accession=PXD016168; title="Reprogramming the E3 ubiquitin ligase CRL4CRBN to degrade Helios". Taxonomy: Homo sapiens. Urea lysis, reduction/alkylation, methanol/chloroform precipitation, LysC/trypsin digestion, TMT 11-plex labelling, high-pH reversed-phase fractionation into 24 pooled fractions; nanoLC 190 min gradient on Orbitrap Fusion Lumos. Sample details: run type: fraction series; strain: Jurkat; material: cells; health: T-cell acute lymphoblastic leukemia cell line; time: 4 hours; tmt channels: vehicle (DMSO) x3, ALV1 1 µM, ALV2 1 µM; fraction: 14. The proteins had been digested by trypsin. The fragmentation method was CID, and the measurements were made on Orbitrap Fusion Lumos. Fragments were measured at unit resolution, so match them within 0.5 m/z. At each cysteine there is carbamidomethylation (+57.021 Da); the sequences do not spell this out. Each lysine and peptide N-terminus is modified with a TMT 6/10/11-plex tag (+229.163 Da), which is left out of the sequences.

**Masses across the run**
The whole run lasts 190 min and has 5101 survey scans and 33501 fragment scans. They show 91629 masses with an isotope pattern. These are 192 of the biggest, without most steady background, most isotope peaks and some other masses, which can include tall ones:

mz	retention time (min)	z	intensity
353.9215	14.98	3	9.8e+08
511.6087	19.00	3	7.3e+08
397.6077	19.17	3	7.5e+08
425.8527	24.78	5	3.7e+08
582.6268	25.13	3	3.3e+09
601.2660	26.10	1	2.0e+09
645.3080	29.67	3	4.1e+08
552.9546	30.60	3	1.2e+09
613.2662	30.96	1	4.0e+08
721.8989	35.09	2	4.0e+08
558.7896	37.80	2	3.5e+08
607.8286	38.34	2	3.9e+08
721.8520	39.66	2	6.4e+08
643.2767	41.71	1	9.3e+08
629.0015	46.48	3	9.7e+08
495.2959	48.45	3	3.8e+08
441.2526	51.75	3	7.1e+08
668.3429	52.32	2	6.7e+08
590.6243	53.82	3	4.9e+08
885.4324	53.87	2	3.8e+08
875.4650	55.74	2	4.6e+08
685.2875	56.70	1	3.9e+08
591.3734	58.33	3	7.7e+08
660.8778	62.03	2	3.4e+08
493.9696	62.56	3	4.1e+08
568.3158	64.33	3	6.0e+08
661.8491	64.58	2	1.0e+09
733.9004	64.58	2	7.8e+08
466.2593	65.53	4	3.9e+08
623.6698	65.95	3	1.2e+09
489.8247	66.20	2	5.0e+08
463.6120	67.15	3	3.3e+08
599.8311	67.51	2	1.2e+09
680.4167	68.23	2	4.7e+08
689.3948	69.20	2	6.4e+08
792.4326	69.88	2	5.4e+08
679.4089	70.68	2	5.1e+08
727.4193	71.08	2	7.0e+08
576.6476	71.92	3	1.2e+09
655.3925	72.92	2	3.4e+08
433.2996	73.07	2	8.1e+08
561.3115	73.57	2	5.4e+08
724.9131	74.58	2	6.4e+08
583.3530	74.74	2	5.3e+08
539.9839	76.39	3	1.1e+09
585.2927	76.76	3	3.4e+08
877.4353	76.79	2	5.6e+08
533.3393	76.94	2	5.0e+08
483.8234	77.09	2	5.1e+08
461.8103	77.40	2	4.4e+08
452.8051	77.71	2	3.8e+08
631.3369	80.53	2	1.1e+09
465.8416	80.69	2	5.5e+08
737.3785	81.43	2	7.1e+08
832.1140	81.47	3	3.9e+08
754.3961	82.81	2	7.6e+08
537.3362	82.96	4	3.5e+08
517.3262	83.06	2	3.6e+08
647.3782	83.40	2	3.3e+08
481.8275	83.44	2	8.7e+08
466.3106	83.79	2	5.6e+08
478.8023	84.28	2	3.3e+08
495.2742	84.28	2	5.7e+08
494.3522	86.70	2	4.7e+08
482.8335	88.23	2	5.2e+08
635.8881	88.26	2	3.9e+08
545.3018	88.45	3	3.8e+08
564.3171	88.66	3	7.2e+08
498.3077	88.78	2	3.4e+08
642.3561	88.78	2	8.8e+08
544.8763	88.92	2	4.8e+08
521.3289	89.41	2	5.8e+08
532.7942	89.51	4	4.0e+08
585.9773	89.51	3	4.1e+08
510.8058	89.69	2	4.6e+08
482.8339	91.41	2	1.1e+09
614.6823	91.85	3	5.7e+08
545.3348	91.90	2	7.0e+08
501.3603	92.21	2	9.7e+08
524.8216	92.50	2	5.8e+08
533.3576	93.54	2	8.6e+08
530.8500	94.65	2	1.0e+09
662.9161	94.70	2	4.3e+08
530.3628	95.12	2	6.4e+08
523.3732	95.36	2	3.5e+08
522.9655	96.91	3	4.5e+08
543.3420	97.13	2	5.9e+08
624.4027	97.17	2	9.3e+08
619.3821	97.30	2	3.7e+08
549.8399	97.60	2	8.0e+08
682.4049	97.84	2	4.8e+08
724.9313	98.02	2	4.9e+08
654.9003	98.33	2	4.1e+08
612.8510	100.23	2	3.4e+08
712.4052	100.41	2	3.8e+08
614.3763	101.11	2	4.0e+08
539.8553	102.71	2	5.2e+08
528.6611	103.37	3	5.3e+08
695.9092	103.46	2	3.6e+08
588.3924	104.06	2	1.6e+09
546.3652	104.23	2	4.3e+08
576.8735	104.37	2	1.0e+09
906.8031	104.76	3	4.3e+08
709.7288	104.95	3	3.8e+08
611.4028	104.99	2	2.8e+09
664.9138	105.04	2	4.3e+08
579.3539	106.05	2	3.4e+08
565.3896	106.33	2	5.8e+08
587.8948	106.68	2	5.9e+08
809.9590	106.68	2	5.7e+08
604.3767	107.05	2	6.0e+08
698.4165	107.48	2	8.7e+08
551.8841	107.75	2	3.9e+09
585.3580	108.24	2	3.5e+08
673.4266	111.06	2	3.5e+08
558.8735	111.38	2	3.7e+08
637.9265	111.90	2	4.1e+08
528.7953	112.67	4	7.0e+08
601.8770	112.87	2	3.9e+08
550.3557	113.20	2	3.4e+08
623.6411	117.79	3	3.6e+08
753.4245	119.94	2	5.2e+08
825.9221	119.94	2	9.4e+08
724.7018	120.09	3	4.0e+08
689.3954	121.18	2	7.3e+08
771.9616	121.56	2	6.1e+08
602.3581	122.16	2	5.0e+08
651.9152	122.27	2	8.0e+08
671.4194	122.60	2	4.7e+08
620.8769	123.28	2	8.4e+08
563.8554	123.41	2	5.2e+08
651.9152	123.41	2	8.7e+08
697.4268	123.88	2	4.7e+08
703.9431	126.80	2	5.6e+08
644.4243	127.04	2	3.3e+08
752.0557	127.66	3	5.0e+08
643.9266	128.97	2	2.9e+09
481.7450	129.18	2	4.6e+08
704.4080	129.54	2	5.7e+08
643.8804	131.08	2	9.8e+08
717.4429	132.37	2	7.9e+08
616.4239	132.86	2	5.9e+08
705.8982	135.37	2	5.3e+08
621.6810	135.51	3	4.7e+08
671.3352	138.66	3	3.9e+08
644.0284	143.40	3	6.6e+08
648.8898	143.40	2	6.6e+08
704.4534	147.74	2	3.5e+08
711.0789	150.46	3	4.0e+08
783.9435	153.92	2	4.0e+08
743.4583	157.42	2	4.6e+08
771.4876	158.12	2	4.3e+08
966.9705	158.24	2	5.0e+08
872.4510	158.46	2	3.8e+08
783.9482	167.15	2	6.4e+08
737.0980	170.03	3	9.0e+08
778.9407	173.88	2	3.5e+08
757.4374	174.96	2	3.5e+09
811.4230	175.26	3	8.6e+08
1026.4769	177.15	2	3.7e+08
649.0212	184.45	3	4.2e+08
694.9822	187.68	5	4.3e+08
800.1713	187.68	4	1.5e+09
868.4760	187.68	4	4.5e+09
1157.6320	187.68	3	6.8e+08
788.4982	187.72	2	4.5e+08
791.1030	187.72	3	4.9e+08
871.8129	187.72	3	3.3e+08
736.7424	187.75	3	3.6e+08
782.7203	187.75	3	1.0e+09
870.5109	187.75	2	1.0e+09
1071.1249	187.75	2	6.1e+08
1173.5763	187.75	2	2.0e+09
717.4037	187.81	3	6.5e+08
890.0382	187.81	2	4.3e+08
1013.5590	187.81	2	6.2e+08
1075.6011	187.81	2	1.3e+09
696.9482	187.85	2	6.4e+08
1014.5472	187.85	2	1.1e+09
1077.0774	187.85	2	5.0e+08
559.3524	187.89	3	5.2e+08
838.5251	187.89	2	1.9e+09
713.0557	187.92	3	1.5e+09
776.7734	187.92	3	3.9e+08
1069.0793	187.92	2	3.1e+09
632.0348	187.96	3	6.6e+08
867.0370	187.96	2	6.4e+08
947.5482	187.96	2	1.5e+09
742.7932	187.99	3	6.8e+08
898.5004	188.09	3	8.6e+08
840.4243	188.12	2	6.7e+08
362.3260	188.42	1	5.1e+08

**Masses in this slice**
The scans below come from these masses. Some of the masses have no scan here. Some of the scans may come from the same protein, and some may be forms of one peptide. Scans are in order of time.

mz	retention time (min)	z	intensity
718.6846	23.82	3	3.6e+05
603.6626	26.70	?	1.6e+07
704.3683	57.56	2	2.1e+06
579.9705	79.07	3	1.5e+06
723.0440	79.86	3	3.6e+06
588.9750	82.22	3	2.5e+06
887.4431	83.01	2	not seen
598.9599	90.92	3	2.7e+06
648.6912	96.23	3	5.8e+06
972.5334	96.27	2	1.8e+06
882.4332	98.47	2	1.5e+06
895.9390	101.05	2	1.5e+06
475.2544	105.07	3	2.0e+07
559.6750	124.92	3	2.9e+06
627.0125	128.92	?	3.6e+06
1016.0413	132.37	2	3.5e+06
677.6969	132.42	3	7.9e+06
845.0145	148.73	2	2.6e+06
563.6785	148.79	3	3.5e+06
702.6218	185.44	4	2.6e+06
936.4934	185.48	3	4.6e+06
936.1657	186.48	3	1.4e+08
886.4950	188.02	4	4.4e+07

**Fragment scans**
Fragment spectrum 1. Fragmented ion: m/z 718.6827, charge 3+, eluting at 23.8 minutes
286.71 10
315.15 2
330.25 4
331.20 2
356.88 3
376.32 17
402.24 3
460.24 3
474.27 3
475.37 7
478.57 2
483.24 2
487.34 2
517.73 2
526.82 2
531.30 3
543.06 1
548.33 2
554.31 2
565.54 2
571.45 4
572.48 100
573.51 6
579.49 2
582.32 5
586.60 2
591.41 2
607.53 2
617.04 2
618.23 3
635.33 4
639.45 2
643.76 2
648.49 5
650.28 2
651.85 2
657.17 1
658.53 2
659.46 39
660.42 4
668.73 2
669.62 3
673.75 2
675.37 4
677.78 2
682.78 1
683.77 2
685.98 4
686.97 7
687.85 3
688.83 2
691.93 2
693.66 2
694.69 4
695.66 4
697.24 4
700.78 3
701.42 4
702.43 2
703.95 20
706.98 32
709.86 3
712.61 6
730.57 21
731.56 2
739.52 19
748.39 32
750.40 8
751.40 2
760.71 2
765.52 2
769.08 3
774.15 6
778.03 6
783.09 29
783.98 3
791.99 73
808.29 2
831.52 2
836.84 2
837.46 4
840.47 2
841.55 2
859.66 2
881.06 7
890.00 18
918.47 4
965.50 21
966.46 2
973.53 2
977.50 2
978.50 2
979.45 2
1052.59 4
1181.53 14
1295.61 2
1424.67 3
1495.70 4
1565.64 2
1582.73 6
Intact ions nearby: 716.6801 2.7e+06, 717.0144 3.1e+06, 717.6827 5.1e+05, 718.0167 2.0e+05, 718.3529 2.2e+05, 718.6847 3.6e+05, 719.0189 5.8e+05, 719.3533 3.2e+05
Rank 1: SCGTDSQSENEASPVK (prob. 99%)
Annotation: 286.71: y3 2+; 330.25: y4 2+; 376.32: y1; 475.37: y2; 526.82: b8 2+; 572.48: y3; 573.51: y3 13C; 582.32: b9-H2O 2+; 591.41: b9 2+; 635.33: b4; 639.45: b10-H2O 2+; 648.49: b10 2+; 659.46: y4; 660.42: y4 13C; 703.95: b11-H2O 2+; 730.57: y5; 731.56: y5 13C; 739.52: b12-H2O 2+; 748.39: b12 2+; 750.40: b5; 783.09: b13-H2O 2+; 791.99: b13 2+; 837.46: b6; 881.06: b15-H2O 2+; 890.00: b15 2+; 965.50: b7; 966.46: b7 13C; 973.53: y7; 1052.59: b8; 1181.53: b9; 1295.61: b10; 1424.67: b11; 1495.70: b12; 1565.64: b13-NH3; 1582.73: b13

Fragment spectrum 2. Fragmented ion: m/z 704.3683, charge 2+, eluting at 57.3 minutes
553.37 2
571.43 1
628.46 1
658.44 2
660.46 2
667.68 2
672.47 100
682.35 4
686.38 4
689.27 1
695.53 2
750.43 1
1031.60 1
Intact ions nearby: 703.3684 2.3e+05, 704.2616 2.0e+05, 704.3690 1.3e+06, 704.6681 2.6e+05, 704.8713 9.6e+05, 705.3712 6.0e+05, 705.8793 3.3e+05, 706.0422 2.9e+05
Rank 1: M[Oxidation]MLENLQQR (prob. 85%); else MM[Oxidation]LENLQQR (prob. 5%)
Positional isomers that this scan does not fully resolve.
Annotation, taking the likeliest candidate: 695.53: parent-H2O 2+; 750.43: b4

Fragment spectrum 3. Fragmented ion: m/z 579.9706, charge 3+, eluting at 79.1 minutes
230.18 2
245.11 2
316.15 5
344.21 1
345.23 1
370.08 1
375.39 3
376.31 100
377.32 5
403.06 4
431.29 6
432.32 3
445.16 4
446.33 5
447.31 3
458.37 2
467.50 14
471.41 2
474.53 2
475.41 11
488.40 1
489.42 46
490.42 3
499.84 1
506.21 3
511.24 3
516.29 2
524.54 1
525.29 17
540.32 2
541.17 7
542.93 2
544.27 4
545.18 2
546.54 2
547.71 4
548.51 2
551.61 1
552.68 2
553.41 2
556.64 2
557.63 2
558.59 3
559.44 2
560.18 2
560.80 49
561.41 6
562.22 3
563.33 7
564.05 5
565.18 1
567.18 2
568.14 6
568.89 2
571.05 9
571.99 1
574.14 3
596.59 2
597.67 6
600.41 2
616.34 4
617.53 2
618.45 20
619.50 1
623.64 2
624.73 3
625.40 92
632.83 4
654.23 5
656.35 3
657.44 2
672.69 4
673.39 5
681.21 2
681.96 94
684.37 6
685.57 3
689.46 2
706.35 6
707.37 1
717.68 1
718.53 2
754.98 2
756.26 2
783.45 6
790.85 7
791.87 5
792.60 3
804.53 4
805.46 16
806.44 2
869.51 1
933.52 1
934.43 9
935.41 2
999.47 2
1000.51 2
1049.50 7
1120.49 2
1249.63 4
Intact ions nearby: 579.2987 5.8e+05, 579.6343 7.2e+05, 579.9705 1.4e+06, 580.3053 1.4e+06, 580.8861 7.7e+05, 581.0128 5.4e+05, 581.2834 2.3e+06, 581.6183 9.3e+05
Rank 1: SEMEVQ[Deamidated]DAELK (prob. 98%)
Annotation: 376.31: y1; 377.32: y1 13C; 446.33: b2; 467.50: y6 2+; 489.42: y2; 490.42: y2 13C; 525.29: b7 2+; 560.80: b8 2+; 600.41: y3-H2O; 618.45: y3; 619.50: y3 13C; 625.40: b9 2+; 681.96: b10 2+; 706.35: b4; 707.37: b4 13C; 804.53: y5; 805.46: b5; 806.44: b5 13C; 933.52: y6; 934.43: b6; 935.41: b6 13C; 1049.50: b7; 1120.49: b8; 1249.63: b9

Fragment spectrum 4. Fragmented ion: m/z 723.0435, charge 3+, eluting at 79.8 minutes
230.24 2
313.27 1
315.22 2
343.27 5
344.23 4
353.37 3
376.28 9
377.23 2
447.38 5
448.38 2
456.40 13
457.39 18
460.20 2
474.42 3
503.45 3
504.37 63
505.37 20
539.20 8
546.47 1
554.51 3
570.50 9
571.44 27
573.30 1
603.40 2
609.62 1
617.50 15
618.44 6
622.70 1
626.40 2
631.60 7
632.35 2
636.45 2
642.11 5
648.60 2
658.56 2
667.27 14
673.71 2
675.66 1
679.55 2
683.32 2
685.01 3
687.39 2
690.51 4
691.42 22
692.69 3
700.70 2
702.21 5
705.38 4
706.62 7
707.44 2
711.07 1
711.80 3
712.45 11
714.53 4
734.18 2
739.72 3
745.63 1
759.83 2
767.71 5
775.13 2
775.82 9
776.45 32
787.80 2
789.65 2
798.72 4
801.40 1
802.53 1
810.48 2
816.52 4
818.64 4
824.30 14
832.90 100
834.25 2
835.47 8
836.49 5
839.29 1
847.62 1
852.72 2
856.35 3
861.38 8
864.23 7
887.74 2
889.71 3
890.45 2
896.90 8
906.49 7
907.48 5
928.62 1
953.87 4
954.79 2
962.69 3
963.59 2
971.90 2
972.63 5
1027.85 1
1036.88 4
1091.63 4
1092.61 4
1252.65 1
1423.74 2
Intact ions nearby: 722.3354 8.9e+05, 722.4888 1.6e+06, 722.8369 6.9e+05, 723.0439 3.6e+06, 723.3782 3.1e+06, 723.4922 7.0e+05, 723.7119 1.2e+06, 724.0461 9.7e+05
Rank 1: no reliable match

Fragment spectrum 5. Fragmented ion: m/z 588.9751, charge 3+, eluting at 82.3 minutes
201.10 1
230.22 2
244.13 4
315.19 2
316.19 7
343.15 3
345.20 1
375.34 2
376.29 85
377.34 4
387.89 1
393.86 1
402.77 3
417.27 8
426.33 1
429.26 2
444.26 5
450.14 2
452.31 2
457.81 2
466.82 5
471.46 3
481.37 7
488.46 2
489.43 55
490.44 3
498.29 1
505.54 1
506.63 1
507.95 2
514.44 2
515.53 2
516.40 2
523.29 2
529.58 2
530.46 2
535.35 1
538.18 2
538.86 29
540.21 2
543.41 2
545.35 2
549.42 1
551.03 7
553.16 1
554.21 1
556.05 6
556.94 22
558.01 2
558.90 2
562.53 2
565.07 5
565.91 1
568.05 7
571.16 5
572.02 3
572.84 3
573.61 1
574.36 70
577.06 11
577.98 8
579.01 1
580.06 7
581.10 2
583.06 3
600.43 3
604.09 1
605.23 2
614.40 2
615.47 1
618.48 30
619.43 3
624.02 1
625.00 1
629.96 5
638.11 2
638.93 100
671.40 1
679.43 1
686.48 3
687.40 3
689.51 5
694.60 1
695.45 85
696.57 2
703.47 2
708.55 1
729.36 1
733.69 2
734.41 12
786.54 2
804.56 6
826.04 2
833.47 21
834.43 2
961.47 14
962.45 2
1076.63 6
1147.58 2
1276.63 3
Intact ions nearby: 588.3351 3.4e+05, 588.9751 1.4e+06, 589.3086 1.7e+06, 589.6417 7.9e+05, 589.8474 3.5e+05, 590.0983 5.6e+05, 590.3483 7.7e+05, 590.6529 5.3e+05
Against scan 3, this peptide measures about 27.01 Da heavier. The peaks in common include scan 3's y1, y2, y3 and y5. Shifted by that mass, divided by the ion's charge: that scan's b6 to 961.47, b7 to 1076.63, b7 2+ to 538.86, b8 2+ to 574.36, b9 to 1276.63.
Rank 1: S[Formyl]EMEVQDAELK (prob. 80%)
Annotation: 376.29: y1; 377.34: y1 13C; 402.77: y5 2+; 417.27: b5 2+; 457.81: y6-H2O 2+; 466.82: y6 2+; 471.46: y2-H2O; 481.37: b6 2+; 489.43: y2; 490.44: y2 13C; 538.86: b7 2+; 574.36: b8 2+; 600.43: y3-H2O; 618.48: y3; 619.43: y3 13C; 629.96: b9-H2O 2+; 638.93: b9 2+; 686.48: b10-H2O 2+; 689.51: y4; 695.45: b10 2+; 734.41: b4; 804.56: y5; 833.47: b5; 834.43: b5 13C; 961.47: b6; 962.45: b6 13C; 1076.63: b7; 1276.63: b9

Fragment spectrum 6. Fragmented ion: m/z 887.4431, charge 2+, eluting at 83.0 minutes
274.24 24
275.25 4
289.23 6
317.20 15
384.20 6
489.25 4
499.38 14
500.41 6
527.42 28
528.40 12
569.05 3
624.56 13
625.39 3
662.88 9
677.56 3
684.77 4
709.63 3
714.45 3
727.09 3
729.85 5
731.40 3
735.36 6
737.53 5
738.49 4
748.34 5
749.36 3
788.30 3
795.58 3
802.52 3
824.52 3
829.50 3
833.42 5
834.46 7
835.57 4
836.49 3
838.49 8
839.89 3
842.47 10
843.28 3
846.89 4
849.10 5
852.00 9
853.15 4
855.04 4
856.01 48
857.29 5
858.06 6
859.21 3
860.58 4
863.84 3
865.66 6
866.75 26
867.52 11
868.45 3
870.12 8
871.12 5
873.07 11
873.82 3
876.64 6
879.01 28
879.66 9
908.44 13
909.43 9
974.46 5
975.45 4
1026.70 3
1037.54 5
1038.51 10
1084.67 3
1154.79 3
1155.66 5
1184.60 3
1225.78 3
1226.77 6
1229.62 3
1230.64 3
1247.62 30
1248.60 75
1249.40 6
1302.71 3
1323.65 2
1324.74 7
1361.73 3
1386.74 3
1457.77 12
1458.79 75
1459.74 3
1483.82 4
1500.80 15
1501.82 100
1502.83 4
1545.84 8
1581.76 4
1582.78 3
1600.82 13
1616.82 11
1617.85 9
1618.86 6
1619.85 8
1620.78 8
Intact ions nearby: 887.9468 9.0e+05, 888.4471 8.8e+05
Rank 1: SPIPLECGAACDVR (prob. 99%)
Annotation: 274.24: y2; 289.23: a1; 317.20: b1; 499.38: a3; 527.42: b3; 528.40: b3 13C; 624.56: b4; 625.39: b4 13C; 709.63: a5; 731.40: y7-NH3; 737.53: b5; 748.34: y7; 749.36: y7 13C; 866.75: b6; 908.44: y8; 909.43: y8 13C; 1026.70: b7; 1037.54: y9; 1154.79: b9; 1225.78: b10; 1229.62: y11-H2O; 1247.62: y11; 1457.77: y13; 1500.80: b12; 1581.76: b13-H2O; 1582.78: b13-H2O 13C

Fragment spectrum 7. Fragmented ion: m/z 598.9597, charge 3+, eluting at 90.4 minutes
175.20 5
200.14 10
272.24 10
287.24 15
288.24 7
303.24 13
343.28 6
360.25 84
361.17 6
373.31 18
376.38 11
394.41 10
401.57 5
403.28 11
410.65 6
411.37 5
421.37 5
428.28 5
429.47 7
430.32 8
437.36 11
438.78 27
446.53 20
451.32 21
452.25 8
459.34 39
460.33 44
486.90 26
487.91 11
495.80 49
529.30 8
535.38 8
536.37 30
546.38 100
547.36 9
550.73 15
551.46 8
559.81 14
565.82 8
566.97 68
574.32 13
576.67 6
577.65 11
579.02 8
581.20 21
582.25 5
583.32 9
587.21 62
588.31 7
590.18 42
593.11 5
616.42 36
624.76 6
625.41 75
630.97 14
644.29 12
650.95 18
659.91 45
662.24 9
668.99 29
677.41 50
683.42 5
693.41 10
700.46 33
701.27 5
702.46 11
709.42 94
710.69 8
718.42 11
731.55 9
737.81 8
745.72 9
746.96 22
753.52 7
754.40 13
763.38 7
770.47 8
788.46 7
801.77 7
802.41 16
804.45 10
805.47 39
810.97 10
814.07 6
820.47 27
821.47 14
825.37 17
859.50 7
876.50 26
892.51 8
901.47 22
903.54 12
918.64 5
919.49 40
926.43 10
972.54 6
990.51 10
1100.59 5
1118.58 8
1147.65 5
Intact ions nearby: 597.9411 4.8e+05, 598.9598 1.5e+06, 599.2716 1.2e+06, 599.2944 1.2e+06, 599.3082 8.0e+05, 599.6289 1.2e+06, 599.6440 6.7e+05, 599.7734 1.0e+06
Rank 1: GW[Dioxidation]EEGVAQMSVGQR (prob. 85%)
Annotation: 175.20: y1; 287.24: b1; 303.24: y2; 343.28: y3-NH3; 360.25: y3; 361.17: y3 13C; 394.41: y7-H2O 2+; 403.28: y7 2+; 438.78: y8 2+; 459.34: y4; 460.33: b6 2+; 486.90: b7-H2O 2+; 495.80: b7 2+; 529.30: y5-NH3; 546.38: y5; 547.36: y5 13C; 559.81: b8 2+; 581.20: y11 2+; 616.42: b9-H2O 2+ or b3-H2O; 625.41: b9 2+; 659.91: b10-H2O 2+; 668.99: b10 2+; 677.41: y6; 709.42: b11-H2O 2+; 718.42: b11 2+; 746.96: b12 2+; 763.38: b4; 788.46: y7-NH3; 805.47: y7; 810.97: b13 2+; 820.47: b5; 821.47: b5 13C; 859.50: y8-NH3; 876.50: y8; 901.47: b6-H2O; 919.49: b6; 972.54: b7-H2O; 990.51: b7; 1100.59: b8-H2O; 1118.58: b8

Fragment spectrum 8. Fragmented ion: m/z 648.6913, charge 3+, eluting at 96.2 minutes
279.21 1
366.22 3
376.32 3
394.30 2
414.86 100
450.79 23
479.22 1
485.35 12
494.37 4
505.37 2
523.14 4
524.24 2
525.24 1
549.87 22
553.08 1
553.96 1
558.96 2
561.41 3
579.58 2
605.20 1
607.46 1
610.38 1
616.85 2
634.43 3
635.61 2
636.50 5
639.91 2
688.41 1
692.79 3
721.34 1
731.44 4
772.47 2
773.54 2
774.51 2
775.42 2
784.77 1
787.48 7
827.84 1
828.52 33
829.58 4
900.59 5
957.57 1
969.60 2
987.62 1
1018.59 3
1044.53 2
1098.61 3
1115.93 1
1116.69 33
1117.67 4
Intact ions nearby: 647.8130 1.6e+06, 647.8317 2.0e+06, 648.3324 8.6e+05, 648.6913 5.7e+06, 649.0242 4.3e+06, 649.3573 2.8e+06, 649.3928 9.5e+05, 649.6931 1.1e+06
Rank 1: SEIEVISEPPEEK (prob. 99%)
Annotation: 366.22: y4 2+; 376.32: y1; 414.86: y5 2+; 450.79: b6 2+; 485.35: b7-H2O 2+; 494.37: b7 2+; 505.37: y2; 549.87: b8-H2O 2+; 558.96: b8 2+; 579.58: y8 2+; 634.43: y3; 731.44: y4; 787.48: b5; 828.52: y5; 829.58: y5 13C; 900.59: b6; 957.57: y6; 987.62: b7; 1098.61: b8-H2O; 1116.69: b8; 1117.67: b8 13C

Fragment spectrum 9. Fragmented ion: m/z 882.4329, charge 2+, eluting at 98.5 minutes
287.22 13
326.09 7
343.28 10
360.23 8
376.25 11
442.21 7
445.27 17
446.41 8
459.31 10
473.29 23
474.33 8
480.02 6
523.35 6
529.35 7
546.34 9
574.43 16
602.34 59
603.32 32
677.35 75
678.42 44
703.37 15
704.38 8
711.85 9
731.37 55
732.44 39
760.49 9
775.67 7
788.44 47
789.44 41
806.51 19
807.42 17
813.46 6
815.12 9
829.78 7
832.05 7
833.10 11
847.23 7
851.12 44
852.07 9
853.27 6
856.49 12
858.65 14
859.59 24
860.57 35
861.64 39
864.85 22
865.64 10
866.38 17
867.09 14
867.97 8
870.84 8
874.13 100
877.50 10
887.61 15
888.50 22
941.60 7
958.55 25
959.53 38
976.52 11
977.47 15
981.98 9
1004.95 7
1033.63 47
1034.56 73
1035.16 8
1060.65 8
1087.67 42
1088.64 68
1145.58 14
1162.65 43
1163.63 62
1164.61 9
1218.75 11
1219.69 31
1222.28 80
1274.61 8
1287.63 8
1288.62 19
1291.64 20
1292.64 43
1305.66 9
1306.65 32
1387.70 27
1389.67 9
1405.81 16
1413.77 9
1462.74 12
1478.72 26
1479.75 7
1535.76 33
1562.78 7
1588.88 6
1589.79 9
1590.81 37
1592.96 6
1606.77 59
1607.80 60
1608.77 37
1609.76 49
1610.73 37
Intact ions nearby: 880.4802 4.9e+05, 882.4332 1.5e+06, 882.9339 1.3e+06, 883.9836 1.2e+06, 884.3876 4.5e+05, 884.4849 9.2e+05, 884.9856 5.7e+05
Against scan 7, the neutral mass is about 31.01 Da lighter. The peaks in common include that scan's b1, y3, y4, y5 and y6. Shifted by that mass: scan 7's b8 to 1087.67.
Rank 1: GWEEGVAQ[Deamidated]MSVGQR (prob. 99%)
Annotation: 287.22: b1; 343.28: y3-NH3; 360.23: y3; 442.21: y4-NH3; 445.27: a2; 459.31: y4; 473.29: b2; 474.33: b2 13C; 529.35: y5-NH3; 546.34: y5; 574.43: a3; 602.34: b3; 677.35: y6; 703.37: a4; 731.37: b4; 760.49: a5; 788.44: b5; 806.51: y7; 859.59: a6; 877.50: y8; 887.61: b6; 941.60: b7-NH3; 958.55: b7; 976.52: y9; 1033.63: y10; 1087.67: b8; 1145.58: y11-NH3; 1162.65: y11; 1218.75: b9; 1274.61: y12-NH3; 1287.63: b10-H2O; 1288.62: b10-NH3; 1291.64: y12; 1305.66: b10; 1387.70: b11-NH3; 1589.79: b13

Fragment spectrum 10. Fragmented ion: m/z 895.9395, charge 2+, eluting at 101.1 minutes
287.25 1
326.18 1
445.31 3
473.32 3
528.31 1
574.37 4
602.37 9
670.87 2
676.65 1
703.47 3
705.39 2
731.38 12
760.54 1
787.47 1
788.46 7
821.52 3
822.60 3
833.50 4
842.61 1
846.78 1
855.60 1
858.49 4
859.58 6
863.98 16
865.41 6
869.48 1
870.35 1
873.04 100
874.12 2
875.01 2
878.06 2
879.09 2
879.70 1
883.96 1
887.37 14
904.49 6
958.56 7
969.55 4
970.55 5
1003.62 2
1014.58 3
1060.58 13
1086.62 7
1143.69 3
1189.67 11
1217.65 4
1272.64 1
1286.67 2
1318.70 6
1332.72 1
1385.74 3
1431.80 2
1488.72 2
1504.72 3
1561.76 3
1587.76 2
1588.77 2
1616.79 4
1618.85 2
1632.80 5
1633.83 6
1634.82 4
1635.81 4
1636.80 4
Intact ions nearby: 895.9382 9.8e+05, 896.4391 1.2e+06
Compared with scan 9, the neutral mass is about 27.01 Da heavier. Shared peaks include scan 9's b1, b2, b3, b4, b5 and b7. Shifted by that mass: scan 9's b10 to 1332.72, b13 to 1616.79, y7 to 833.50, y8 to 904.49, y9 to 1003.62.
Rank 1: GWEEGVAQMS[Formyl]VGQR (prob. 90%)
Annotation: 287.25: b1; 445.31: a2; 473.32: b2; 602.37: b3; 703.47: a4; 705.39: y6; 731.38: b4; 788.46: b5; 833.50: y7; 859.58: a6; 869.48: b6-H2O; 904.49: y8; 958.56: b7; 1003.62: y9; 1060.58: y10; 1086.62: b8; 1189.67: y11; 1217.65: b9; 1318.70: y12; 1332.72: b10; 1431.80: b11; 1488.72: b12; 1504.72: y13; 1616.79: b13

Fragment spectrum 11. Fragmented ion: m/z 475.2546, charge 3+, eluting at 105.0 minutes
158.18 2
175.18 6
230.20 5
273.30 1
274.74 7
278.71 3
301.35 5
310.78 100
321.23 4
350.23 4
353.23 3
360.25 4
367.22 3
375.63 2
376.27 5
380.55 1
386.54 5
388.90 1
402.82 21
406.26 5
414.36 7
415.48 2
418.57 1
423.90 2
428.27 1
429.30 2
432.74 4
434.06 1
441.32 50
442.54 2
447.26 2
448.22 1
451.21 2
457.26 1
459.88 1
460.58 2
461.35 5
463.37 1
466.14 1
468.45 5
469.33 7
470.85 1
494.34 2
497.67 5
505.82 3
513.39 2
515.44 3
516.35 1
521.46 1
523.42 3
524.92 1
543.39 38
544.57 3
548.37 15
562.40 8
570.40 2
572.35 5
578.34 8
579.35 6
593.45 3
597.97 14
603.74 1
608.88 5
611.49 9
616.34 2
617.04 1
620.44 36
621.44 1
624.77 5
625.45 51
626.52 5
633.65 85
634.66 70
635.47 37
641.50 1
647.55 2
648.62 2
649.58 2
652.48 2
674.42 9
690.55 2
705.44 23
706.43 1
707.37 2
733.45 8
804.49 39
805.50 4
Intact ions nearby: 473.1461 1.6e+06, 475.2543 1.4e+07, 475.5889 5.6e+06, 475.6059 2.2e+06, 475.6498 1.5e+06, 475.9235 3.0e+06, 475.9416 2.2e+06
Rank 1: DQM[Oxidation]IAEDK (prob. 25%)
Annotation: 310.78: y3 2+ or b3 2+; 367.22: b4 2+; 376.27: y1; 402.82: y5 2+ or b5 2+; 620.44: y3; 621.44: y3 13C; 674.42: y4-NH3; 705.44: a4; 733.45: b4; 804.49: y5 or b5

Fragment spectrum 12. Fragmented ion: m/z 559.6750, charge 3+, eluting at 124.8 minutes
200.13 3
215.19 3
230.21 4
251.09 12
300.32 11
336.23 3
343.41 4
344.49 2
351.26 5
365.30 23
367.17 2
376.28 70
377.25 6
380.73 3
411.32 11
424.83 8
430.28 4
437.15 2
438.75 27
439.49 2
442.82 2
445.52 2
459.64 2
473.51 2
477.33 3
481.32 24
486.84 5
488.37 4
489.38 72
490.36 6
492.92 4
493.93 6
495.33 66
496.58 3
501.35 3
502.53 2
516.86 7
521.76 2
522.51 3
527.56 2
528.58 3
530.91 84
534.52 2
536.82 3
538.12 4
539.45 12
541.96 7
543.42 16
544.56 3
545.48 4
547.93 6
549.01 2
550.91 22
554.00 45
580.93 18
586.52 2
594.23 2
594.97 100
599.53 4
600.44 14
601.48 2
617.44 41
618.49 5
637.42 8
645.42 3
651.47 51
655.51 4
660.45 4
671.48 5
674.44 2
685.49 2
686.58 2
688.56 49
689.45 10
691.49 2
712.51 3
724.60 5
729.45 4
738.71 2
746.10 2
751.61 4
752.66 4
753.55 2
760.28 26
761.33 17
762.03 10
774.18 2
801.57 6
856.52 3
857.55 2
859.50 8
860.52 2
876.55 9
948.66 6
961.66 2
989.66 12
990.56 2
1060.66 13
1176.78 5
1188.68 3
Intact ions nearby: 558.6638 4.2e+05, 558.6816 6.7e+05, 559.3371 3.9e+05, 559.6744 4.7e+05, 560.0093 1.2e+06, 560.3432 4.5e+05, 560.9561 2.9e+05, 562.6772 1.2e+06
Rank 1: RDVEFLAQLK (prob. 99%)
Annotation: 251.09: b2 2+; 365.30: b4 2+; 376.28: y1; 377.25: y1 13C; 438.75: b5 2+; 489.38: y2; 490.36: y2 13C; 495.33: b6 2+; 501.35: b2; 530.91: b7 2+; 539.45: y7 2+; 554.00: parent-H2O 3+; 594.97: b8 2+; 600.44: b3; 601.48: b3 13C; 617.44: y3; 618.49: y3 13C; 651.47: b9 2+; 671.48: y4-NH3; 688.56: y4; 689.45: y4 13C; 729.45: b4; 801.57: y5; 859.50: b5-NH3; 860.52: b5-NH3 13C; 876.55: b5; 948.66: y6; 989.66: b6; 990.56: b6 13C; 1060.66: b7; 1176.78: y8; 1188.68: b8

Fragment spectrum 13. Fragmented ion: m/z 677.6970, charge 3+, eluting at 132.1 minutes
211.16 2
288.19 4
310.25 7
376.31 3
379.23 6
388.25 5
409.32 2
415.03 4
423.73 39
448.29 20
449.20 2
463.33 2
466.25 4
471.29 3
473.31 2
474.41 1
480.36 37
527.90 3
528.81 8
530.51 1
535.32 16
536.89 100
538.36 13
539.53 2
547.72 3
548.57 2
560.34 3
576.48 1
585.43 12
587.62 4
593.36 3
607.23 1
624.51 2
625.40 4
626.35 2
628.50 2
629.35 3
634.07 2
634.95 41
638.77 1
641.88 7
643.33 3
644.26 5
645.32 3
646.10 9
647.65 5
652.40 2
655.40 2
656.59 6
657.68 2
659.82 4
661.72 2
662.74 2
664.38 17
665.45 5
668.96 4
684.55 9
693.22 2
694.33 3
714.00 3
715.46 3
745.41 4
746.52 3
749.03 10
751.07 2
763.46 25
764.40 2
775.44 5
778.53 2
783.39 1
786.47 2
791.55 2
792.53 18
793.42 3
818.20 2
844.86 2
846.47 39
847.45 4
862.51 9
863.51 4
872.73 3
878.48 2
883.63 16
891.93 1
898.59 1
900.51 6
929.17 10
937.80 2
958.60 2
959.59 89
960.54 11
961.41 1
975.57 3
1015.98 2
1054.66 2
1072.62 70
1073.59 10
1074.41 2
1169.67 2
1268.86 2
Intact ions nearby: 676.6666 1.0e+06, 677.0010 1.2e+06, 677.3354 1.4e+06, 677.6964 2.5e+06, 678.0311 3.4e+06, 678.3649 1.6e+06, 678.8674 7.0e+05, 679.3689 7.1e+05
Rank 1: QDSSQAIPLVVESCIR (prob. 99%)
Annotation: 288.19: y2; 423.73: b6 2+; 448.29: y3; 449.20: y3 13C; 473.31: b2; 480.36: b7 2+; 528.81: b8 2+; 535.32: y4; 536.89: y9 2+; 560.34: b3; 585.43: b9 2+; 593.36: y10 2+; 634.95: b10 2+; 664.38: y5; 665.45: y5 13C; 684.55: b11 2+; 745.41: y6-H2O; 749.03: b12 2+; 763.46: y6; 764.40: y6 13C; 775.44: b5; 792.53: b13 2+; 846.47: b6; 847.45: b6 13C; 862.51: y7; 929.17: b15 2+; 959.59: b7; 960.54: b7 13C; 975.57: y8; 1072.62: y9; 1073.59: y9 13C; 1169.67: b9

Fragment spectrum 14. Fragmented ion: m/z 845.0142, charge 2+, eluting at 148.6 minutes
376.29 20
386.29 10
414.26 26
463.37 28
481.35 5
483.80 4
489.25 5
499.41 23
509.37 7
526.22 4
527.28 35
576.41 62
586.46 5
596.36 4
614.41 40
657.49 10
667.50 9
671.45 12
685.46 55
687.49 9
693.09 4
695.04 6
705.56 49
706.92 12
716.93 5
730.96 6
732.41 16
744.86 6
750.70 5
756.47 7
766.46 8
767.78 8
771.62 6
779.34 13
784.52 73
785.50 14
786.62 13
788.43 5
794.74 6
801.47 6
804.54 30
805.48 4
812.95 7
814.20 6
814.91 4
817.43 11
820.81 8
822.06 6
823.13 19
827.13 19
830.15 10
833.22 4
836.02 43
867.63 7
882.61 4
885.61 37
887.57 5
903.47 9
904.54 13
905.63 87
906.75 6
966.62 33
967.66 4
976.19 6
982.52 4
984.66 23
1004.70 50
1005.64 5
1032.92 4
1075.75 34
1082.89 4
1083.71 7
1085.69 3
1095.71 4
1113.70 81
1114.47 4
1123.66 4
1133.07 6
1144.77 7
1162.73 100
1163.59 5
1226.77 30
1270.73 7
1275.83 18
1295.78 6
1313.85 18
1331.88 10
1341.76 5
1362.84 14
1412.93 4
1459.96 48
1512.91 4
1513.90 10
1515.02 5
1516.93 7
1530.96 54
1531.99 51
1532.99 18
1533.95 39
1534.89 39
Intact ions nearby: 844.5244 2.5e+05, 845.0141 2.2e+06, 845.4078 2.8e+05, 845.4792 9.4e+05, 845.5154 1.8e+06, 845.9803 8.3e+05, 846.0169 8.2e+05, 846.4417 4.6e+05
Rank 1: PSISAVTVELSK (prob. 99%)
Annotation: 376.29: y1; 386.29: a2; 414.26: b2; 463.37: y2; 499.41: a3; 509.37: b3-H2O; 527.28: b3; 576.41: y3; 586.46: a4; 596.36: b4-H2O; 614.41: b4; 657.49: a5; 667.50: b5-H2O; 685.46: b5; 687.49: y4-H2O; 705.56: y4; 766.46: b6-H2O; 784.52: b6; 785.50: b6 13C; 804.54: y5; 805.48: y5 13C; 836.02: parent-H2O 2+; 867.63: b7-H2O; 885.61: b7; 887.57: y6-H2O; 905.63: y6; 906.75: y6 13C; 966.62: b8-H2O; 967.66: b8-H2O 13C; 984.66: b8; 1004.70: y7; 1005.64: y7 13C; 1075.75: y8; 1085.69: a9; 1095.71: b9-H2O; 1113.70: b9; 1144.77: y9-H2O; 1162.73: y9; 1163.59: y9 13C; 1226.77: b10; 1275.83: y10; 1295.78: b11-H2O; 1313.85: b11; 1362.84: y11

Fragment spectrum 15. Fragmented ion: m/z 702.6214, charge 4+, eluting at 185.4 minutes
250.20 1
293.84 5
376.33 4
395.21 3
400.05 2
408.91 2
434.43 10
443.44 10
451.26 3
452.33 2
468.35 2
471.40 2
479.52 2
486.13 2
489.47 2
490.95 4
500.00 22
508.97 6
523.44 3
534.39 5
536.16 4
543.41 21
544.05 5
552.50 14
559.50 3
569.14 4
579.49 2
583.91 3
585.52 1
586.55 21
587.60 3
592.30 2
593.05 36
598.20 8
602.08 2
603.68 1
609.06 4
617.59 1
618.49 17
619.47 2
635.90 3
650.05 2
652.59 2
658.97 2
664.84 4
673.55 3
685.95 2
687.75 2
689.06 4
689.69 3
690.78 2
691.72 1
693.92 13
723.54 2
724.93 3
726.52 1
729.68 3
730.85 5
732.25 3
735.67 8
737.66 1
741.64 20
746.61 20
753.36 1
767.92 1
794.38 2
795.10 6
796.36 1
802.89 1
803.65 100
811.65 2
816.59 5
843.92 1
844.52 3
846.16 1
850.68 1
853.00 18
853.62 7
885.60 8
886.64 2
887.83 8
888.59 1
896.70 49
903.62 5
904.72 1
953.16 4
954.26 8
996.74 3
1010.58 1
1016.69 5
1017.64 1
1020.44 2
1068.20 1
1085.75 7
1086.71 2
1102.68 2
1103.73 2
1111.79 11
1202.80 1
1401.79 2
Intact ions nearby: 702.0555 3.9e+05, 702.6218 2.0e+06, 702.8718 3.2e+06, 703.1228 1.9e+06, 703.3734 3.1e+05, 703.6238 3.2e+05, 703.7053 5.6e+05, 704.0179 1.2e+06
Rank 1: GIAFPTSISVNN[Deamidated]CVCHFSPLK (prob. 90%); else GIAFPTSISVN[Deamidated]NCVCHFSPLK (prob. 10%)
Positional isomers that this scan does not fully resolve.
Annotation, taking the likeliest candidate: 293.84: y3 2+; 376.33: y1; 443.44: a3; 552.50: b9 2+; 559.50: y7 2+; 586.55: y3; 587.60: y3 13C; 593.05: b10-H2O 2+; 618.49: b4; 619.47: b4 13C; 673.55: y4; 746.61: y10 2+; 803.65: y11 2+ or y19 3+; 816.59: b6; 853.00: y12 2+; 885.60: b7-H2O; 886.64: b7-H2O 13C; 896.70: y13 2+; 903.62: b7; 904.72: b7 13C; 953.16: y14 2+; 996.74: y15 2+; 1016.69: b8; 1017.64: b8 13C; 1111.79: b18 2+

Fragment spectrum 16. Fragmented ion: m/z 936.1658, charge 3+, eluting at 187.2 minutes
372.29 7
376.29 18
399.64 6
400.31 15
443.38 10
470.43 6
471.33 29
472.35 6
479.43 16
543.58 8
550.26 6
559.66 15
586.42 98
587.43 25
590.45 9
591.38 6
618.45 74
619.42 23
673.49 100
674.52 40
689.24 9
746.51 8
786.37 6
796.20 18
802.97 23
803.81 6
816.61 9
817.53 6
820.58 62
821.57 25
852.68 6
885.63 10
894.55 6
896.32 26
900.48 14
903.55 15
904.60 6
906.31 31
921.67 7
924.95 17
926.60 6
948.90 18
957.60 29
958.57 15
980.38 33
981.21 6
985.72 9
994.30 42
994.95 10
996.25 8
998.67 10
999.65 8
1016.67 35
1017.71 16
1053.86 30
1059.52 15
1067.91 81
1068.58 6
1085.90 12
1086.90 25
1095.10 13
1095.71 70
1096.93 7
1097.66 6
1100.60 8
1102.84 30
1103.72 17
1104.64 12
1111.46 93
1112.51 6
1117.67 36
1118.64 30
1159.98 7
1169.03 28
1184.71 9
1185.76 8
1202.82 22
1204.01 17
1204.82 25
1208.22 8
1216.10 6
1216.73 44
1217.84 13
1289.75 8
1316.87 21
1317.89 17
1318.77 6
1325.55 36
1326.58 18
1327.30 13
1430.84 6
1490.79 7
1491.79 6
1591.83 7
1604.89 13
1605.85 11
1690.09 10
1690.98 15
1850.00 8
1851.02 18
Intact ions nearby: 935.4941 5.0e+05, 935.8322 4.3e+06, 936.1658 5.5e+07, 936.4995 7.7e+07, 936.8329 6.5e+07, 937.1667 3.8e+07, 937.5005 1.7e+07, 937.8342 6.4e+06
Compared with scan 15, the neutral mass is about 0.98 Da lighter. The peaks in common include that scan's b18 2+, y1, y3, y4, y7 2+, y12 2+, y13 2+ and y15 2+.
Rank 1: GIAFPTSISVNNCVCHFSPLK (prob. 99%)
Annotation: 372.29: a2; 376.29: y1; 400.31: b2; 443.38: a3; 471.33: b3; 479.43: y6 2+; 559.66: y7 2+; 586.42: y3; 587.43: y3 13C; 590.45: a4; 618.45: b4; 619.42: b4 13C; 673.49: y4; 674.52: y4 13C; 796.20: b13 2+; 802.97: y11 2+; 816.61: b6; 820.58: y5; 821.57: y5 13C; 852.68: y12 2+; 885.63: b7-H2O; 896.32: y13 2+; 903.55: b7; 904.60: b7 13C; 957.60: y6; 958.57: y6 13C; 994.30: b16 2+; 996.25: y15 2+; 998.67: b8-H2O; 1016.67: b8; 1017.71: b8 13C; 1067.91: b17 2+; 1095.10: y17 2+; 1100.60: y7-NH3; 1111.46: b18 2+; 1117.67: y7; 1118.64: y7 13C; 1169.03: y18 2+; 1184.71: b10-H2O; 1202.82: b10; 1204.01: b10 13C; 1216.10: b20 2+; 1216.73: y8; 1217.84: y8 13C; 1316.87: b11; 1317.89: b11 13C; 1430.84: b12; 1490.79: y10; 1491.79: y10 13C; 1604.89: y11; 1605.85: y11 13C; 1690.09: b14; 1850.00: b15

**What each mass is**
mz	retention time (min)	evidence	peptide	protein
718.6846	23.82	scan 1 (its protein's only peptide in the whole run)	SCGTDSQSENEASPVK	ZFAND3 (rests on one peptide)
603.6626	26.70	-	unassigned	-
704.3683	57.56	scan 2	M[Oxidation]MLENLQQR (site uncertain)	UPF2
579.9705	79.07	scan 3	SEMEVQ[Deamidated]DAELK	PA2G4
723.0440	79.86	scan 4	unassigned	-
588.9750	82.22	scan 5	S[Formyl]EMEVQDAELK (uncertain)	PA2G4, if the peptide is right
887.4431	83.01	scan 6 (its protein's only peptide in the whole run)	SPIPLECGAACDVR	SH2B3 (rests on one peptide)
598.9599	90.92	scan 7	GW[Dioxidation]EEGVAQMSVGQR	FKBP1A
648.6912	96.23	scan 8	SEIEVISEPPEEK	SRGAP2
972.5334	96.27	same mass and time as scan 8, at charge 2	SEIEVISEPPEEK	SRGAP2
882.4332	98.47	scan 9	GWEEGVAQ[Deamidated]MSVGQR	FKBP1A
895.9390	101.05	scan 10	GWEEGVAQMS[Formyl]VGQR	FKBP1A
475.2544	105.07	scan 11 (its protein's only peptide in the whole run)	DQM[Oxidation]IAEDK (only a guess)	IFT74, if the peptide is right (rests on one peptide)
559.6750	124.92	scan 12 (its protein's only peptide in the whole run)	RDVEFLAQLK	PIP4K2B (rests on one peptide)
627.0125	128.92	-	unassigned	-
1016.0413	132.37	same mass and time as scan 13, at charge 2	QDSSQAIPLVVESCIR	SRGAP2
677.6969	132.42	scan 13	QDSSQAIPLVVESCIR	SRGAP2
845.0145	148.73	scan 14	PSISAVTVELSK	COMMD9
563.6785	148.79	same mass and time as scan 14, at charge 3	PSISAVTVELSK	COMMD9
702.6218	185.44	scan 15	GIAFPTSISVNN[Deamidated]CVCHFSPLK (site uncertain)	PA2G4
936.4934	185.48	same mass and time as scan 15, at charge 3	GIAFPTSISVNN[Deamidated]CVCHFSPLK (site uncertain)	PA2G4
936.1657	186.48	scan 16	GIAFPTSISVNNCVCHFSPLK	PA2G4
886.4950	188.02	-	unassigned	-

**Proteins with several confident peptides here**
- Scans 3, 15 and 16: 2 peptides of Proliferation-associated protein 2G4 (PA2G4, Q9UQ80). These scans cover residues 73-93 and 345-355 of its 394 residues. Scan 5 may belong here too.
- Scans 8 and 13: 2 peptides of SLIT-ROBO Rho GTPase-activating protein 2 (SRGAP2, O75044). These scans cover residues 498-513 and 799-811 of its 1071 residues.